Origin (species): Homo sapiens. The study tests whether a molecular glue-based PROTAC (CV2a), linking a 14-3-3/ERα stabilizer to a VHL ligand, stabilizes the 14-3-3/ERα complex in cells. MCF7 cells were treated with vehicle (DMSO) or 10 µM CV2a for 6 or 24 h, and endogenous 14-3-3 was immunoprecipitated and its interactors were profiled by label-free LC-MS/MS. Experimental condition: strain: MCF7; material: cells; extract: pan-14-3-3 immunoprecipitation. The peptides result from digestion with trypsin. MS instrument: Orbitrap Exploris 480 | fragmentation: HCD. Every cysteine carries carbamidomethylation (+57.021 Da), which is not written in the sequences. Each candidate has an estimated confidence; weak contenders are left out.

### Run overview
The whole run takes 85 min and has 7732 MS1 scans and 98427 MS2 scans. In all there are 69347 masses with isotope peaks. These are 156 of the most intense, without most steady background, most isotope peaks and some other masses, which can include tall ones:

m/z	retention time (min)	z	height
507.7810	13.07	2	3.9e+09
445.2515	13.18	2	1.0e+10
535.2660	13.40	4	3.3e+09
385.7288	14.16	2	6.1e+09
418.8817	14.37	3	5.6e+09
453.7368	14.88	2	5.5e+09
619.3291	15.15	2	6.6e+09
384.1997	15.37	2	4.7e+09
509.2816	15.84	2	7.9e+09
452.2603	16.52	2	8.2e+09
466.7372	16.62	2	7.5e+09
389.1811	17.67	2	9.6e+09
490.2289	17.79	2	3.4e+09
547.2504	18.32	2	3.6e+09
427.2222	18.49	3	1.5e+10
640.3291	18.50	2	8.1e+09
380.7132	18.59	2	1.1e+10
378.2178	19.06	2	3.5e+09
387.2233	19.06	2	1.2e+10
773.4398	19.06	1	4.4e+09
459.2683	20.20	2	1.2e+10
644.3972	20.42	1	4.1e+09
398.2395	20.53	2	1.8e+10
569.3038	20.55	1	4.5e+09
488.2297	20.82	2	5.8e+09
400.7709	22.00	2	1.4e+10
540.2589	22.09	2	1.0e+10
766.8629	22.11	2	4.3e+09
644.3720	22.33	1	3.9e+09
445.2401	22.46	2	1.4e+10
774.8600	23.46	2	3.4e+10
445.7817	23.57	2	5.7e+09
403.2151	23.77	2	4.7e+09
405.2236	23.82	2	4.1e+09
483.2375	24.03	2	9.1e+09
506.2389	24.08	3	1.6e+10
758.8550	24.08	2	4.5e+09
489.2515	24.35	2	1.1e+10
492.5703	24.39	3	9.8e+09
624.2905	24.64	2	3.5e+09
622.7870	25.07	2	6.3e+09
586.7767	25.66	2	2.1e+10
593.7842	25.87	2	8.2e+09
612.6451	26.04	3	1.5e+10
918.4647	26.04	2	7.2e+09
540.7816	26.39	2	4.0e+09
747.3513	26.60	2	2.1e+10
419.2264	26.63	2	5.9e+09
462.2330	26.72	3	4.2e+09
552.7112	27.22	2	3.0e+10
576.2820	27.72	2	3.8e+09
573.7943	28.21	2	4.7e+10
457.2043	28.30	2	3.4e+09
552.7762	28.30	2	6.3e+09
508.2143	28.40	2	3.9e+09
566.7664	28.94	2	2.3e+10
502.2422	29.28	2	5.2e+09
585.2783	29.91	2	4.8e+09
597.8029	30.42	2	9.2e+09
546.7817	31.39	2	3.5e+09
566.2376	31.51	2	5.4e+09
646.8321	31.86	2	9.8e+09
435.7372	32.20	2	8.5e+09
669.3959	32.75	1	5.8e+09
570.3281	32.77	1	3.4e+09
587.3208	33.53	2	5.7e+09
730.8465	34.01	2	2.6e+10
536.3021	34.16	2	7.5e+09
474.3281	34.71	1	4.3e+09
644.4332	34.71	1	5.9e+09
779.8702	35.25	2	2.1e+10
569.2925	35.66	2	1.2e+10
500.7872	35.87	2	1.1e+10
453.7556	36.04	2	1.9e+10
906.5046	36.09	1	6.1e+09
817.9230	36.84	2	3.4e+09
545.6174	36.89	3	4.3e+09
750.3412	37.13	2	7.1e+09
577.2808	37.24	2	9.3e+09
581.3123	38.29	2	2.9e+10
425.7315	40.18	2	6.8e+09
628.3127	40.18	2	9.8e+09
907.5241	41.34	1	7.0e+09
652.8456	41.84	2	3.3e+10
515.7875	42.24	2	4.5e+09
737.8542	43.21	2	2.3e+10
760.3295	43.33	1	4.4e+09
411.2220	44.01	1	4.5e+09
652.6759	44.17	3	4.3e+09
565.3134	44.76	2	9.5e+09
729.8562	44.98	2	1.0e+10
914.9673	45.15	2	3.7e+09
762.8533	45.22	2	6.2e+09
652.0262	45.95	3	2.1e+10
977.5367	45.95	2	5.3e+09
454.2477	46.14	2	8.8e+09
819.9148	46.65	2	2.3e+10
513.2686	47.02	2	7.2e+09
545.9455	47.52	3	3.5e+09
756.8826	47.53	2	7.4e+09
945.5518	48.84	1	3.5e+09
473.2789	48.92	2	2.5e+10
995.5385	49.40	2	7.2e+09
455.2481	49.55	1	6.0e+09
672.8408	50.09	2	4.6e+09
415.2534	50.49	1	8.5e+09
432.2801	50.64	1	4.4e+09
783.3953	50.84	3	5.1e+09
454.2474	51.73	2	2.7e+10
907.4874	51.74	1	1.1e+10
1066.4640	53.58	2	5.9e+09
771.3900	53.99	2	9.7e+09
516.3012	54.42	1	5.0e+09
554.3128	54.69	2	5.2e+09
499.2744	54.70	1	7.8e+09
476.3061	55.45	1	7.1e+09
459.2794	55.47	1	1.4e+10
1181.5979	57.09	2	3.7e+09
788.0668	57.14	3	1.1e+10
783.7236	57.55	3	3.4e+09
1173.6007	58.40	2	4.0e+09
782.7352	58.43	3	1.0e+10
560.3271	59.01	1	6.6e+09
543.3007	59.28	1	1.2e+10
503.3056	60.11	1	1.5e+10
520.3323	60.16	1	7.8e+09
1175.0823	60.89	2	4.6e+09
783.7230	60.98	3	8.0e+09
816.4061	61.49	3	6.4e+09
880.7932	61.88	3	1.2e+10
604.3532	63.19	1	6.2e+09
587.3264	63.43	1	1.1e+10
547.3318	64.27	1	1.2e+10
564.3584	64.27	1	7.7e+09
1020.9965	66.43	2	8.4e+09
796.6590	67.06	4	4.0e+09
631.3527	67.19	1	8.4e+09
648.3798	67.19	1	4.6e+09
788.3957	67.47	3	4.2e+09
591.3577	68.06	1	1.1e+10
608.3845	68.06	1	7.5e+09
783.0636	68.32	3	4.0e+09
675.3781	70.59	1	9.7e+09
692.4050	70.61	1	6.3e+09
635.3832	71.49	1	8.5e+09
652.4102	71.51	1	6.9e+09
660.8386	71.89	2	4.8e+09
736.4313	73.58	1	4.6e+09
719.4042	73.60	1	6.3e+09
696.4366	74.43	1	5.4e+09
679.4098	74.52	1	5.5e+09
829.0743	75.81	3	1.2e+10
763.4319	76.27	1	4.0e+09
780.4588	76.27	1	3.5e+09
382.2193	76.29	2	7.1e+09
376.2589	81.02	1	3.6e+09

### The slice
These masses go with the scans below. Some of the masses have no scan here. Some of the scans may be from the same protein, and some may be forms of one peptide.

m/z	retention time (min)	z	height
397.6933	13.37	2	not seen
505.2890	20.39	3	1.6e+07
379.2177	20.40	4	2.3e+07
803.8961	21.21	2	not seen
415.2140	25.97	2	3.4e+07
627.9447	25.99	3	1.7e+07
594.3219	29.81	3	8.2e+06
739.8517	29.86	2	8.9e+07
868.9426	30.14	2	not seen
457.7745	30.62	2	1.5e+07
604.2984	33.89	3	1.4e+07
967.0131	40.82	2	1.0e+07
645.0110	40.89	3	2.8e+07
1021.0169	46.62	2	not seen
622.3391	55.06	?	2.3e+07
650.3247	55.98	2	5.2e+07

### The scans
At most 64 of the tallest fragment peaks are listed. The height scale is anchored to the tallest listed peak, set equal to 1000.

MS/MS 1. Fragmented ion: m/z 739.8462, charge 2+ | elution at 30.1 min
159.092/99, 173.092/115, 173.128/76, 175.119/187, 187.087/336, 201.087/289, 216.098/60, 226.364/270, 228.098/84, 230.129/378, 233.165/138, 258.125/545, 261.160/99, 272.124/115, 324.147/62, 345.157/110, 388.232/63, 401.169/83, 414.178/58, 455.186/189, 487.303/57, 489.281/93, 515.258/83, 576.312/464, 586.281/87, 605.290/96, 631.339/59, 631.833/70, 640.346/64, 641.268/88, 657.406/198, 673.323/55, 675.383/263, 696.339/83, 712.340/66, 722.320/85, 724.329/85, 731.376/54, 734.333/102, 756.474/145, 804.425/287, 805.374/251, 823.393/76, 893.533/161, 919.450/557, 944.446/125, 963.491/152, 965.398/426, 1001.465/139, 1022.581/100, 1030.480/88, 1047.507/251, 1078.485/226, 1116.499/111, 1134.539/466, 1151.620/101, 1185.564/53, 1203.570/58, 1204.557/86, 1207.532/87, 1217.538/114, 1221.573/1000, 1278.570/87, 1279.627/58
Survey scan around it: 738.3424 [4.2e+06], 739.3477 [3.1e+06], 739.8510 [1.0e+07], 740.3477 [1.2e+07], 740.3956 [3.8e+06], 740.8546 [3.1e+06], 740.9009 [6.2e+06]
Putative peptide: AWSSQDEVSTNVR
Confidence in the match: 0.99
From: Pleckstrin homology domain-containing family G member 3 (PLEKHG3, A1L390)
Annotation: 159.092 imm(W), 175.119 y1, 216.098 int. SQ, 230.129 a2, 258.125 b2, 345.157 b3, 388.232 y3, 414.178 b4-H2O, 489.281 y4, 515.258 y9-H2O²⁺, 576.312 y5, 675.383 y6, 804.425 y7, 919.450 y8, 1030.480 y9-NH3, 1047.507 y9, 1134.539 y10, 1203.570 y11-H2O, 1204.557 y11-NH3, 1221.573 y11
Likely also present: SLQEEHVAVAQLR (2+), giving 487.303 y4, 657.406 y6, 724.329 b6, 756.474 y7, 823.393 b7, 893.533 y8, 1022.581 y9, 1151.620 y10

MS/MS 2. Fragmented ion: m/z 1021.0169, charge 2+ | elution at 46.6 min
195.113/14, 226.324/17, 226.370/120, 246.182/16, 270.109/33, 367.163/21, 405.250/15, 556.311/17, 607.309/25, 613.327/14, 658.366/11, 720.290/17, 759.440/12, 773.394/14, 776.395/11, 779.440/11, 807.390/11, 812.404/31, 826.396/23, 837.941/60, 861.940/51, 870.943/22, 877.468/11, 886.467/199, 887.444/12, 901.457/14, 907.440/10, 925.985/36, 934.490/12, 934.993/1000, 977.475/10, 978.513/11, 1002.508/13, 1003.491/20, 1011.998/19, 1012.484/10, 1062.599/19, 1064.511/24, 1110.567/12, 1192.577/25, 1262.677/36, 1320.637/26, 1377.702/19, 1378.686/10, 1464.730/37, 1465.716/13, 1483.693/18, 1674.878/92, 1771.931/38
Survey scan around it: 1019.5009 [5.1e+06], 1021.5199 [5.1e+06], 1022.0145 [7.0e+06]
Putative peptide: GDPPPISDAEFRPSSEIVK
Confidence in the match: 0.90
From: Pleckstrin homology domain-containing family G member 3 (PLEKHG3, A1L390)
Annotation: 195.113 int. PP, 246.182 y2, 270.109 b3, 367.163 b4, 405.250 int. PPPI, 607.309 int. PPPISD, 837.941 y15²⁺, 877.468 y16-H2O²⁺, 886.467 y16²⁺, 925.985 y17-H2O²⁺, 934.993 y17²⁺, 1062.599 y9, 1262.677 y11, 1377.702 y12, 1464.730 y13, 1674.878 y15, 1771.931 y16

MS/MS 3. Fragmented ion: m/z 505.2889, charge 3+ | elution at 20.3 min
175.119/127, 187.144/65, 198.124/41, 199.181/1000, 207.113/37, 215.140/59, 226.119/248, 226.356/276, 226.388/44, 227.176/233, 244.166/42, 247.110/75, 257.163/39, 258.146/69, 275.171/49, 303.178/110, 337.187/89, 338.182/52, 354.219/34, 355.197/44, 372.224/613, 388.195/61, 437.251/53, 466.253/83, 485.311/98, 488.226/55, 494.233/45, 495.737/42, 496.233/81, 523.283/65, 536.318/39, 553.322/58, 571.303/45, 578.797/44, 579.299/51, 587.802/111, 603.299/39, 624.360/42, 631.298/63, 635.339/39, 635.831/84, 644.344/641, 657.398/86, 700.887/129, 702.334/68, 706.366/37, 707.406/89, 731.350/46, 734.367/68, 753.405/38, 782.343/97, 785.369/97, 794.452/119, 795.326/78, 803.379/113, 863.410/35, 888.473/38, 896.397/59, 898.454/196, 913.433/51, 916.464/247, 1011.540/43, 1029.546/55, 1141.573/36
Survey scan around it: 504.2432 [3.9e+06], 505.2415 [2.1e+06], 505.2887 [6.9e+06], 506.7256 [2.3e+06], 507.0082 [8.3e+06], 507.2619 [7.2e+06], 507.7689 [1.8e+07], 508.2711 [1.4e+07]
Putative peptide: LILENHHATIPQK
Confidence in the match: 0.99
From: Pleckstrin homology domain-containing family G member 3 (PLEKHG3, A1L390)
Annotation: 187.144 int. TI-CO, 198.124 int. PQ-CO, 199.181 a2, 215.140 int. TI, 226.119 int. PQ, 227.176 b2, 257.163 y2-H2O, 258.146 y2-NH3, 275.171 y2, 355.197 y3-NH3, 372.224 y3, 485.311 y4, 494.233 int. LENH, 523.283 y9²⁺, 578.797 y10-H2O²⁺, 579.299 y10-H2O²⁺ 13C, 587.802 y10²⁺, 635.339 y11-H2O²⁺, 635.831 y11-NH3²⁺, 644.344 y11²⁺, 657.398 y6, 700.887 y12²⁺, 794.452 y7, 1011.540 b9-H2O, 1029.546 b9

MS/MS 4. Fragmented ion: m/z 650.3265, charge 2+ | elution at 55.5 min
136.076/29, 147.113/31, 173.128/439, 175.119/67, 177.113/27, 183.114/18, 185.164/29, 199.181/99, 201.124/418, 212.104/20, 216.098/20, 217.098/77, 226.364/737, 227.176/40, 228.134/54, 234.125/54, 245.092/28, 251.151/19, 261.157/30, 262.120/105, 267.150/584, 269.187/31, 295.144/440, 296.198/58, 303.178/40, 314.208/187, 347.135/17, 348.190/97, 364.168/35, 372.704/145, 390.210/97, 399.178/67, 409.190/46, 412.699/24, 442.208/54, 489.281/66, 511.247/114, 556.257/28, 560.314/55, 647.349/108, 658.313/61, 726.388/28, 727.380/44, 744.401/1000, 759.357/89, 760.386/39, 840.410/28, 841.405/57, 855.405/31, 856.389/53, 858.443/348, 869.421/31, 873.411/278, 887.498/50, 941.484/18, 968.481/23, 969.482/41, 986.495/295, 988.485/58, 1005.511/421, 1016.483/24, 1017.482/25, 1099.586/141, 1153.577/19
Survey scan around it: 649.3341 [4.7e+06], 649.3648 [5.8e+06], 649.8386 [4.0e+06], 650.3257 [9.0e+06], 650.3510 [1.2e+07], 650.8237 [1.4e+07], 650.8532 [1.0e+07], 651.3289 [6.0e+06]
Putative peptide: FFFNPSAVSQR
Confidence in the match: 0.99
From: Pleckstrin homology domain-containing family G member 3 (PLEKHG3, A1L390)
Annotation: 175.119 y1, 212.104 int. NP, 216.098 int. SQ, 234.125 int. FN-CO, 262.120 int. FN, 267.150 a2, 295.144 b2, 303.178 y2, 372.704 y7²⁺, 390.210 y3, 409.190 int. FFN, 489.281 y4, 556.257 b4, 560.314 y5, 647.349 y6, 726.388 y7-H2O, 727.380 y7-NH3, 744.401 y7, 858.443 y8, 988.485 y9-NH3, 1005.511 y9
Likely also present: SLIINTFYSNK (2+), giving 147.113 y1, 201.124 b2, 261.157 y2, 314.208 b3, 348.190 y3, 873.411 y7, 986.495 y8, 1099.586 y9

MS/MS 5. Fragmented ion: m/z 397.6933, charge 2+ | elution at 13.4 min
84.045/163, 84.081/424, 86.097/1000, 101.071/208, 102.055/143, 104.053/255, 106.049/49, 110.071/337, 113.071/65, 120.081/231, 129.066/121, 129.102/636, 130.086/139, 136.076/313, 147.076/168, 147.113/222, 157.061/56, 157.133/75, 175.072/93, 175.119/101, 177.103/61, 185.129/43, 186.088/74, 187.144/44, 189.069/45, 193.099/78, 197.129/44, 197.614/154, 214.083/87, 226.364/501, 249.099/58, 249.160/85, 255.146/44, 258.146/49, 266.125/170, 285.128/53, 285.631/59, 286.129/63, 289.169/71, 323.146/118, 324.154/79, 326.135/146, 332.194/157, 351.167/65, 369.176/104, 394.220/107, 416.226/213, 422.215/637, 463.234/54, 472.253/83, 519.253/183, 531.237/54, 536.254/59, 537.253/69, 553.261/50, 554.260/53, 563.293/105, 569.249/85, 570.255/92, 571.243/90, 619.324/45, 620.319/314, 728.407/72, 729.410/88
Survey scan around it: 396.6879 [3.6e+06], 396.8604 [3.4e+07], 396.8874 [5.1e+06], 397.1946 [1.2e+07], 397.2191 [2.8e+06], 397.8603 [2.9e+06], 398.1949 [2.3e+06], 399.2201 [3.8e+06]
Putative peptide: SSGFGSPR
Confidence in the match: 0.90
From: Pleckstrin homology domain-containing family G member 3 (PLEKHG3, A1L390)
Annotation: 120.081 imm(F), 147.076 a2, 157.061 b2-H2O, 175.072 b2, 175.119 y1, 214.083 b3-H2O, 255.146 y2-NH3, 416.226 y4, 563.293 y5, 620.319 y6

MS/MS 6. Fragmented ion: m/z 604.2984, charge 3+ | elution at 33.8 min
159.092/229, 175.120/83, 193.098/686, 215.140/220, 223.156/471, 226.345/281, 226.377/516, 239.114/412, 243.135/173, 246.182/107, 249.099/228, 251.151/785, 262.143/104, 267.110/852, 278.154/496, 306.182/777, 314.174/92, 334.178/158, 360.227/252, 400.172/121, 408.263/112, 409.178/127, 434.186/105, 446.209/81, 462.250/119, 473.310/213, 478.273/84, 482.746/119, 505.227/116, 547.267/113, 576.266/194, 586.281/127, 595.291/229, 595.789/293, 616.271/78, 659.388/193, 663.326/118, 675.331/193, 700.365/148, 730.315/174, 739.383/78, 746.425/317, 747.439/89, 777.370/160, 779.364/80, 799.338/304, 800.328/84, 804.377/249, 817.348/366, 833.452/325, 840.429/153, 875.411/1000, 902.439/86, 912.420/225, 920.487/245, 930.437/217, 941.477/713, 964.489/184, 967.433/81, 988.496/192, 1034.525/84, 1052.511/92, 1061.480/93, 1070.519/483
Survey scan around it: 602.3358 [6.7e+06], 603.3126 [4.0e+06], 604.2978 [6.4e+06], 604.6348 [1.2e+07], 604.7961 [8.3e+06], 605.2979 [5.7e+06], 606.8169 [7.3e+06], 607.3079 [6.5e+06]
Putative peptide: HLPNSNNNSSSWLNVK
Confidence in the match: 0.99
From: Pleckstrin homology domain-containing family G member 3 (PLEKHG3, A1L390)
Annotation: 159.092 imm(W), 223.156 a2, 246.182 y2, 251.151 b2, 360.227 y3, 446.209 b8²⁺, 462.250 b4, 473.310 y4, 659.388 y5, 663.326 b6, 675.331 y12²⁺, 746.425 y6, 777.370 b7, 833.452 y7, 920.487 y8, 1034.525 y9

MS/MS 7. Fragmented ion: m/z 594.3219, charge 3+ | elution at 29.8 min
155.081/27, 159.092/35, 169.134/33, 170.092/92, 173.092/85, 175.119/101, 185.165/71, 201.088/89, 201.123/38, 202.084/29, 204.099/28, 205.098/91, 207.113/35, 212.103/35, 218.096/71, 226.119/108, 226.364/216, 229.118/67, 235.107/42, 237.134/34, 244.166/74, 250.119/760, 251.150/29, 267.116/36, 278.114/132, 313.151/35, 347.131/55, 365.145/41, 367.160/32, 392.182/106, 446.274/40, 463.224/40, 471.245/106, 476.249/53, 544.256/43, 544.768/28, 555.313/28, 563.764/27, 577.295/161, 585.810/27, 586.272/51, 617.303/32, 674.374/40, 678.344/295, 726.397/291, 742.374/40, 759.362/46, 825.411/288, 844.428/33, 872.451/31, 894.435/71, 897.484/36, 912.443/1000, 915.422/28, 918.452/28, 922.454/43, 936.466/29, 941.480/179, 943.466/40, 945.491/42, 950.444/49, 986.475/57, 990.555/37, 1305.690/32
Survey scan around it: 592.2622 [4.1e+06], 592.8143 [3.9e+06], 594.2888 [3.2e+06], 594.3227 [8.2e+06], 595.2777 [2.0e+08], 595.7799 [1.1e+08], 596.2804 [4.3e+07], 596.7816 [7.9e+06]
Putative peptide: SNKPVMARPPLQWEK
Confidence in the match: 0.60
From: Pleckstrin homology domain-containing family G member 3 (PLEKHG3, A1L390), if the peptide is right
Annotation: 159.092 imm(W), 202.084 b2, 313.151 b3-NH3, 726.397 y12²⁺, 897.484 y7

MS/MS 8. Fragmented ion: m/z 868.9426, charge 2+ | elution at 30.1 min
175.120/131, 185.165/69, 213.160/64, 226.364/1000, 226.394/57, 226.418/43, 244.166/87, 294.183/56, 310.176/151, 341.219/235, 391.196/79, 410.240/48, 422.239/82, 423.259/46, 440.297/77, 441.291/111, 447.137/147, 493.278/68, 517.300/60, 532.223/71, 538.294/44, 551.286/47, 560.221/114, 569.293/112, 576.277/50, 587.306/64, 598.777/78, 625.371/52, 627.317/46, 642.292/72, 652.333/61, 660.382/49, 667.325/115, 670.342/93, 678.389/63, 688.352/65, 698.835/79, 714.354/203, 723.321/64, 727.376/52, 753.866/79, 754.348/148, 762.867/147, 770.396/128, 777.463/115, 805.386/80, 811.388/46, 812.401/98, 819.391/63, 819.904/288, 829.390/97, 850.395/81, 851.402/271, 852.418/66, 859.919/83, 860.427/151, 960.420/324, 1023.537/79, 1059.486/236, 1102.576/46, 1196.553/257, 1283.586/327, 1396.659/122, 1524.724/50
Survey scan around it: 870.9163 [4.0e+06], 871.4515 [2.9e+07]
Putative peptide: IVQLSHVMDSHVSER
Confidence in the match: 0.99
From: Pleckstrin homology domain-containing family G member 3 (PLEKHG3, A1L390)
Annotation: 175.120 y1, 185.165 a2, 213.160 b2, 341.219 b3, 391.196 y3, 598.777 y10²⁺, 627.317 y5, 642.292 y11²⁺, 660.382 b6-H2O, 678.389 b6, 698.835 y12²⁺, 714.354 y6, 753.866 y13-H2O²⁺, 754.348 y13-NH3²⁺, 762.867 y13²⁺, 777.463 b7, 812.401 y14²⁺, 829.390 y7, 860.427 prec-NH3²⁺, 960.420 y8, 1023.537 b9, 1059.486 y9, 1196.553 y10, 1283.586 y11, 1396.659 y12, 1524.724 y13

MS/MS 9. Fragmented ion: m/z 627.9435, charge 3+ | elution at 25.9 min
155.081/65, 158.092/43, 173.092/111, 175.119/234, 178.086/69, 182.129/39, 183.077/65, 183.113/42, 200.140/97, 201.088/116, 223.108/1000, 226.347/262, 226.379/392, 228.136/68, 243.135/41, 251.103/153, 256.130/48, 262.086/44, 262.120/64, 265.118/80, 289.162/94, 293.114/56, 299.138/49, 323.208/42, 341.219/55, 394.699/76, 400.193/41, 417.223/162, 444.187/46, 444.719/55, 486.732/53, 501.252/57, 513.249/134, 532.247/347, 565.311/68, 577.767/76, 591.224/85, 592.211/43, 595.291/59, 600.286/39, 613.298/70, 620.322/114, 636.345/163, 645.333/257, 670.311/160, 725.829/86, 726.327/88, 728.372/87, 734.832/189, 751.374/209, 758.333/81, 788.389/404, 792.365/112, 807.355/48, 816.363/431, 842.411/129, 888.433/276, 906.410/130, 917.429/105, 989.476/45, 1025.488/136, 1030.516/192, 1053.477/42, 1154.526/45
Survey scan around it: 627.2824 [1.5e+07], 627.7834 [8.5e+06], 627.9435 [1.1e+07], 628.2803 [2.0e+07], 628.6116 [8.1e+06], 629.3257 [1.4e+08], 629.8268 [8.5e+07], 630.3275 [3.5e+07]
Putative peptide: SYYENAEHHDAGFSVR
Confidence in the match: 0.99
From: Pleckstrin homology domain-containing family G member 3 (PLEKHG3, A1L390)
Annotation: 158.092 y1-NH3, 175.119 y1, 223.108 a2, 251.103 b2, 265.118 int. YE-CO, 293.114 int. YE, 444.719 y8²⁺, 513.249 y9²⁺, 565.311 y5, 577.767 y10²⁺, 636.345 y6, 670.311 y12²⁺, 725.829 y13-H2O²⁺, 726.327 y13-H2O²⁺ 13C, 734.832 y13²⁺, 751.374 y7, 807.355 y14-H2O²⁺, 816.363 y14²⁺, 888.433 y8, 1025.488 y9, 1154.526 y10
Likely also present: EAFNM(ox)IDQNR (2+), giving 201.088 b2, 289.162 y2, 417.223 y3, 532.247 y4, 645.333 y5, 792.365 y6, 906.410 y7, 1053.477 y8

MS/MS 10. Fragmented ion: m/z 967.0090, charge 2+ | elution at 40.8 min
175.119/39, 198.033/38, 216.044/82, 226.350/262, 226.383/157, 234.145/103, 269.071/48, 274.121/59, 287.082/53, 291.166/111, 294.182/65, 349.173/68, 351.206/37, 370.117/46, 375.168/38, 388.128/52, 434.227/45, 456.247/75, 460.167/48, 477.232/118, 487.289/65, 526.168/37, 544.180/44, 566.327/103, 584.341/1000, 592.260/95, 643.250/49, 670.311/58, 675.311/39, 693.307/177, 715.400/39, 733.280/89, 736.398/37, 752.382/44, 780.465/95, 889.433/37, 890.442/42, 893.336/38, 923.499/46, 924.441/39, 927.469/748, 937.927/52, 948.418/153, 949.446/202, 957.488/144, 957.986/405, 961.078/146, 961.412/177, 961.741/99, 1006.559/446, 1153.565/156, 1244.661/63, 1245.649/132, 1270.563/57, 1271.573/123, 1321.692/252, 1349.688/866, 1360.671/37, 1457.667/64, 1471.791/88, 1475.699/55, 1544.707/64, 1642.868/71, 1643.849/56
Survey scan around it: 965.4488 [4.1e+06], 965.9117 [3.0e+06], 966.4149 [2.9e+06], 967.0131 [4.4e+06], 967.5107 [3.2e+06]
Putative peptide: FNSLPRPDPEPVPPVGSK
Confidence in the match: 0.90
From: Pleckstrin homology domain-containing family G member 3 (PLEKHG3, A1L390)
Annotation: 234.145 y2, 291.166 y3, 294.182 int. PVP, 351.206 int. PPVG, 487.289 y5, 566.327 y6-H2O, 584.341 y6, 736.398 y14²⁺, 780.465 y8, 927.469 b8, 1006.559 y10, 1153.565 b10, 1321.692 a12, 1349.688 b12, 1471.791 y14, 1642.868 b15

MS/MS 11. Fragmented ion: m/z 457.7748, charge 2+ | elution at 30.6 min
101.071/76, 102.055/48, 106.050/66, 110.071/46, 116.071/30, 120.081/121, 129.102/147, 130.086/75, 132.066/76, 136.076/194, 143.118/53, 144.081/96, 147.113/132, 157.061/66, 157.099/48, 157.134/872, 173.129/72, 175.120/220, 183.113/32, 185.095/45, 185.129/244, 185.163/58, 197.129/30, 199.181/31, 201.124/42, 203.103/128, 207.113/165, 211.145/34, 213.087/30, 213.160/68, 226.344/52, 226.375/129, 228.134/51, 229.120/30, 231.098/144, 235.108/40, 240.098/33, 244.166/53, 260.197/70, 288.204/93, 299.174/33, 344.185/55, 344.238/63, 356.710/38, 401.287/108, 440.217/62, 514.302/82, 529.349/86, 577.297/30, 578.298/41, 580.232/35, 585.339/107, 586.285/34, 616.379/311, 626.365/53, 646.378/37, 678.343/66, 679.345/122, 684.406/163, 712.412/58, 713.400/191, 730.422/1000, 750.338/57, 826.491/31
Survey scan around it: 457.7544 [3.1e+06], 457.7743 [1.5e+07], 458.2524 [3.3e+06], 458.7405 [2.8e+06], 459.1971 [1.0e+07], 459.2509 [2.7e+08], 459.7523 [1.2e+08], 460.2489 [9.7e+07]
Putative peptide: ALNSQLLR
Confidence in the match: 0.99
From: Pleckstrin homology domain-containing family G member 3 (PLEKHG3, A1L390)
Annotation: 101.071 imm(Q), 157.134 a2, 175.120 y1, 185.129 b2, 228.134 int. LN, 288.204 y2, 299.174 b3, 356.710 y6-H2O²⁺, 401.287 y3, 529.349 y4, 616.379 y5, 712.412 y6-H2O, 713.400 y6-NH3, 730.422 y6

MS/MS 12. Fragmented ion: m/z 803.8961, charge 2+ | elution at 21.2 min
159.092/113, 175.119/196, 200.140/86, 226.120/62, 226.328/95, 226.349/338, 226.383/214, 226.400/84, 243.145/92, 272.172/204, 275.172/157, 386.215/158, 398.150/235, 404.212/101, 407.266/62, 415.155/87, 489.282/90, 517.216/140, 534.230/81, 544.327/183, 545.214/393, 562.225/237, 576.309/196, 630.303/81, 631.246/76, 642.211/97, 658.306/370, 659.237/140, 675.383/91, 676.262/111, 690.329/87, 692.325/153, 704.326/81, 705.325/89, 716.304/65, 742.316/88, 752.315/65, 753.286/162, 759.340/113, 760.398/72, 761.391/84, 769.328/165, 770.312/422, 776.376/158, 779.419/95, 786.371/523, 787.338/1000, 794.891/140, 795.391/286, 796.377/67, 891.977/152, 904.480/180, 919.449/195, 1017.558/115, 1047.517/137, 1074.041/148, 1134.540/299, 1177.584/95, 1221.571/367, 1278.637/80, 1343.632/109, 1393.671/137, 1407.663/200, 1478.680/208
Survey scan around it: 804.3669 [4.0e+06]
Against scan 1, this peptide measures about 128.10 Da heavier. Recurring here: scan 1's y1, y4, y5, y6, y8, y9, y10 and y11. Shifted by that mass: that scan's b2 to 386.215 (b3 here).
Putative peptide: KAWSSQDEVSTNVR
Confidence in the match: 0.99
From: Pleckstrin homology domain-containing family G member 3 (PLEKHG3, A1L390)
Annotation: 159.092 imm(W), 175.119 y1, 200.140 b2, 386.215 b3, 489.282 y4, 576.309 y5, 658.306 b12-H2O²⁺, 675.383 y6, 704.326 y12²⁺, 794.891 prec-H2O²⁺, 795.391 prec-NH3²⁺, 919.449 y8, 1047.517 y9, 1134.540 y10, 1221.571 y11, 1407.663 y12, 1478.680 y13

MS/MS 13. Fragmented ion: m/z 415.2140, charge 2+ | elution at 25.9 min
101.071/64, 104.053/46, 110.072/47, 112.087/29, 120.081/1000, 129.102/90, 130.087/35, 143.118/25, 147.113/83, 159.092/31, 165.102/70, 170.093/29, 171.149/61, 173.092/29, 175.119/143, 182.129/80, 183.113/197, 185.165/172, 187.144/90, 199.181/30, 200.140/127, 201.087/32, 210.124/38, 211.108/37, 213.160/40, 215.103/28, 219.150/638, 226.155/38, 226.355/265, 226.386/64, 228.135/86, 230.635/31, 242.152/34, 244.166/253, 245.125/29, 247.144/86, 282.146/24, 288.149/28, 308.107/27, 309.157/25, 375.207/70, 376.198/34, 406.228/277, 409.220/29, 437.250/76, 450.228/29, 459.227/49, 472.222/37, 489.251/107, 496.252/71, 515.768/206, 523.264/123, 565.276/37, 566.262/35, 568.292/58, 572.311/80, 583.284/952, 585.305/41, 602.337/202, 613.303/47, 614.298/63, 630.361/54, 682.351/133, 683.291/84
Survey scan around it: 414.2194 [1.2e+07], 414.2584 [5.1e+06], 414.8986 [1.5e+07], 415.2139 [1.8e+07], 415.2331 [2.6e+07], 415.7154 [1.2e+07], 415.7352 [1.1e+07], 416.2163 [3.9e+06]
Putative peptide: FVSSFSR
Confidence in the match: 0.99
From: Pleckstrin homology domain-containing family G member 3 (PLEKHG3, A1L390)
Annotation: 112.087 imm(R-NH3), 120.081 imm(F), 175.119 y1, 219.150 a2, 245.125 y2-NH3, 247.144 b2, 409.220 y3, 496.252 y4, 565.276 y5-H2O, 566.262 y5-NH3, 583.284 y5, 682.351 y6

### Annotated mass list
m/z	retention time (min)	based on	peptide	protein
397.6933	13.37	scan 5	SSGFGSPR	PLEKHG3
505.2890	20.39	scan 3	LILENHHATIPQK	PLEKHG3
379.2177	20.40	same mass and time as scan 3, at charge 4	LILENHHATIPQK	PLEKHG3
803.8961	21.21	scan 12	KAWSSQDEVSTNVR	PLEKHG3
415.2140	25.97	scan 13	FVSSFSR	PLEKHG3
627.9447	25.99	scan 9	SYYENAEHHDAGFSVR	PLEKHG3
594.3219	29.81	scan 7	SNKPVMARPPLQWEK (uncertain)	PLEKHG3, if the peptide is right
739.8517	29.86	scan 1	AWSSQDEVSTNVR	PLEKHG3
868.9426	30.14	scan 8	IVQLSHVMDSHVSER	PLEKHG3
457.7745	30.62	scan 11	ALNSQLLR	PLEKHG3
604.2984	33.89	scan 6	HLPNSNNNSSSWLNVK	PLEKHG3
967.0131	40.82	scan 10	FNSLPRPDPEPVPPVGSK	PLEKHG3
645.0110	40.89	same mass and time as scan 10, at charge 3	FNSLPRPDPEPVPPVGSK	PLEKHG3
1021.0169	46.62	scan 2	GDPPPISDAEFRPSSEIVK	PLEKHG3
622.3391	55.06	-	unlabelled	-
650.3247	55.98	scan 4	FFFNPSAVSQR	PLEKHG3

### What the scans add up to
- Scans 1, 2, 3, 4, 5, 6, 8, 9, 10, 11, 12 and 13: 12 peptides of Pleckstrin homology domain-containing family G member 3 (PLEKHG3, A1L390). These scans cover residues 57-72, 147-154, 392-404, 429-442, 609-615, 626-633, 722-737, 757-774, 798-816, 907-921 and 1015-1025 of its 1219 residues. Scan 7 may belong here too.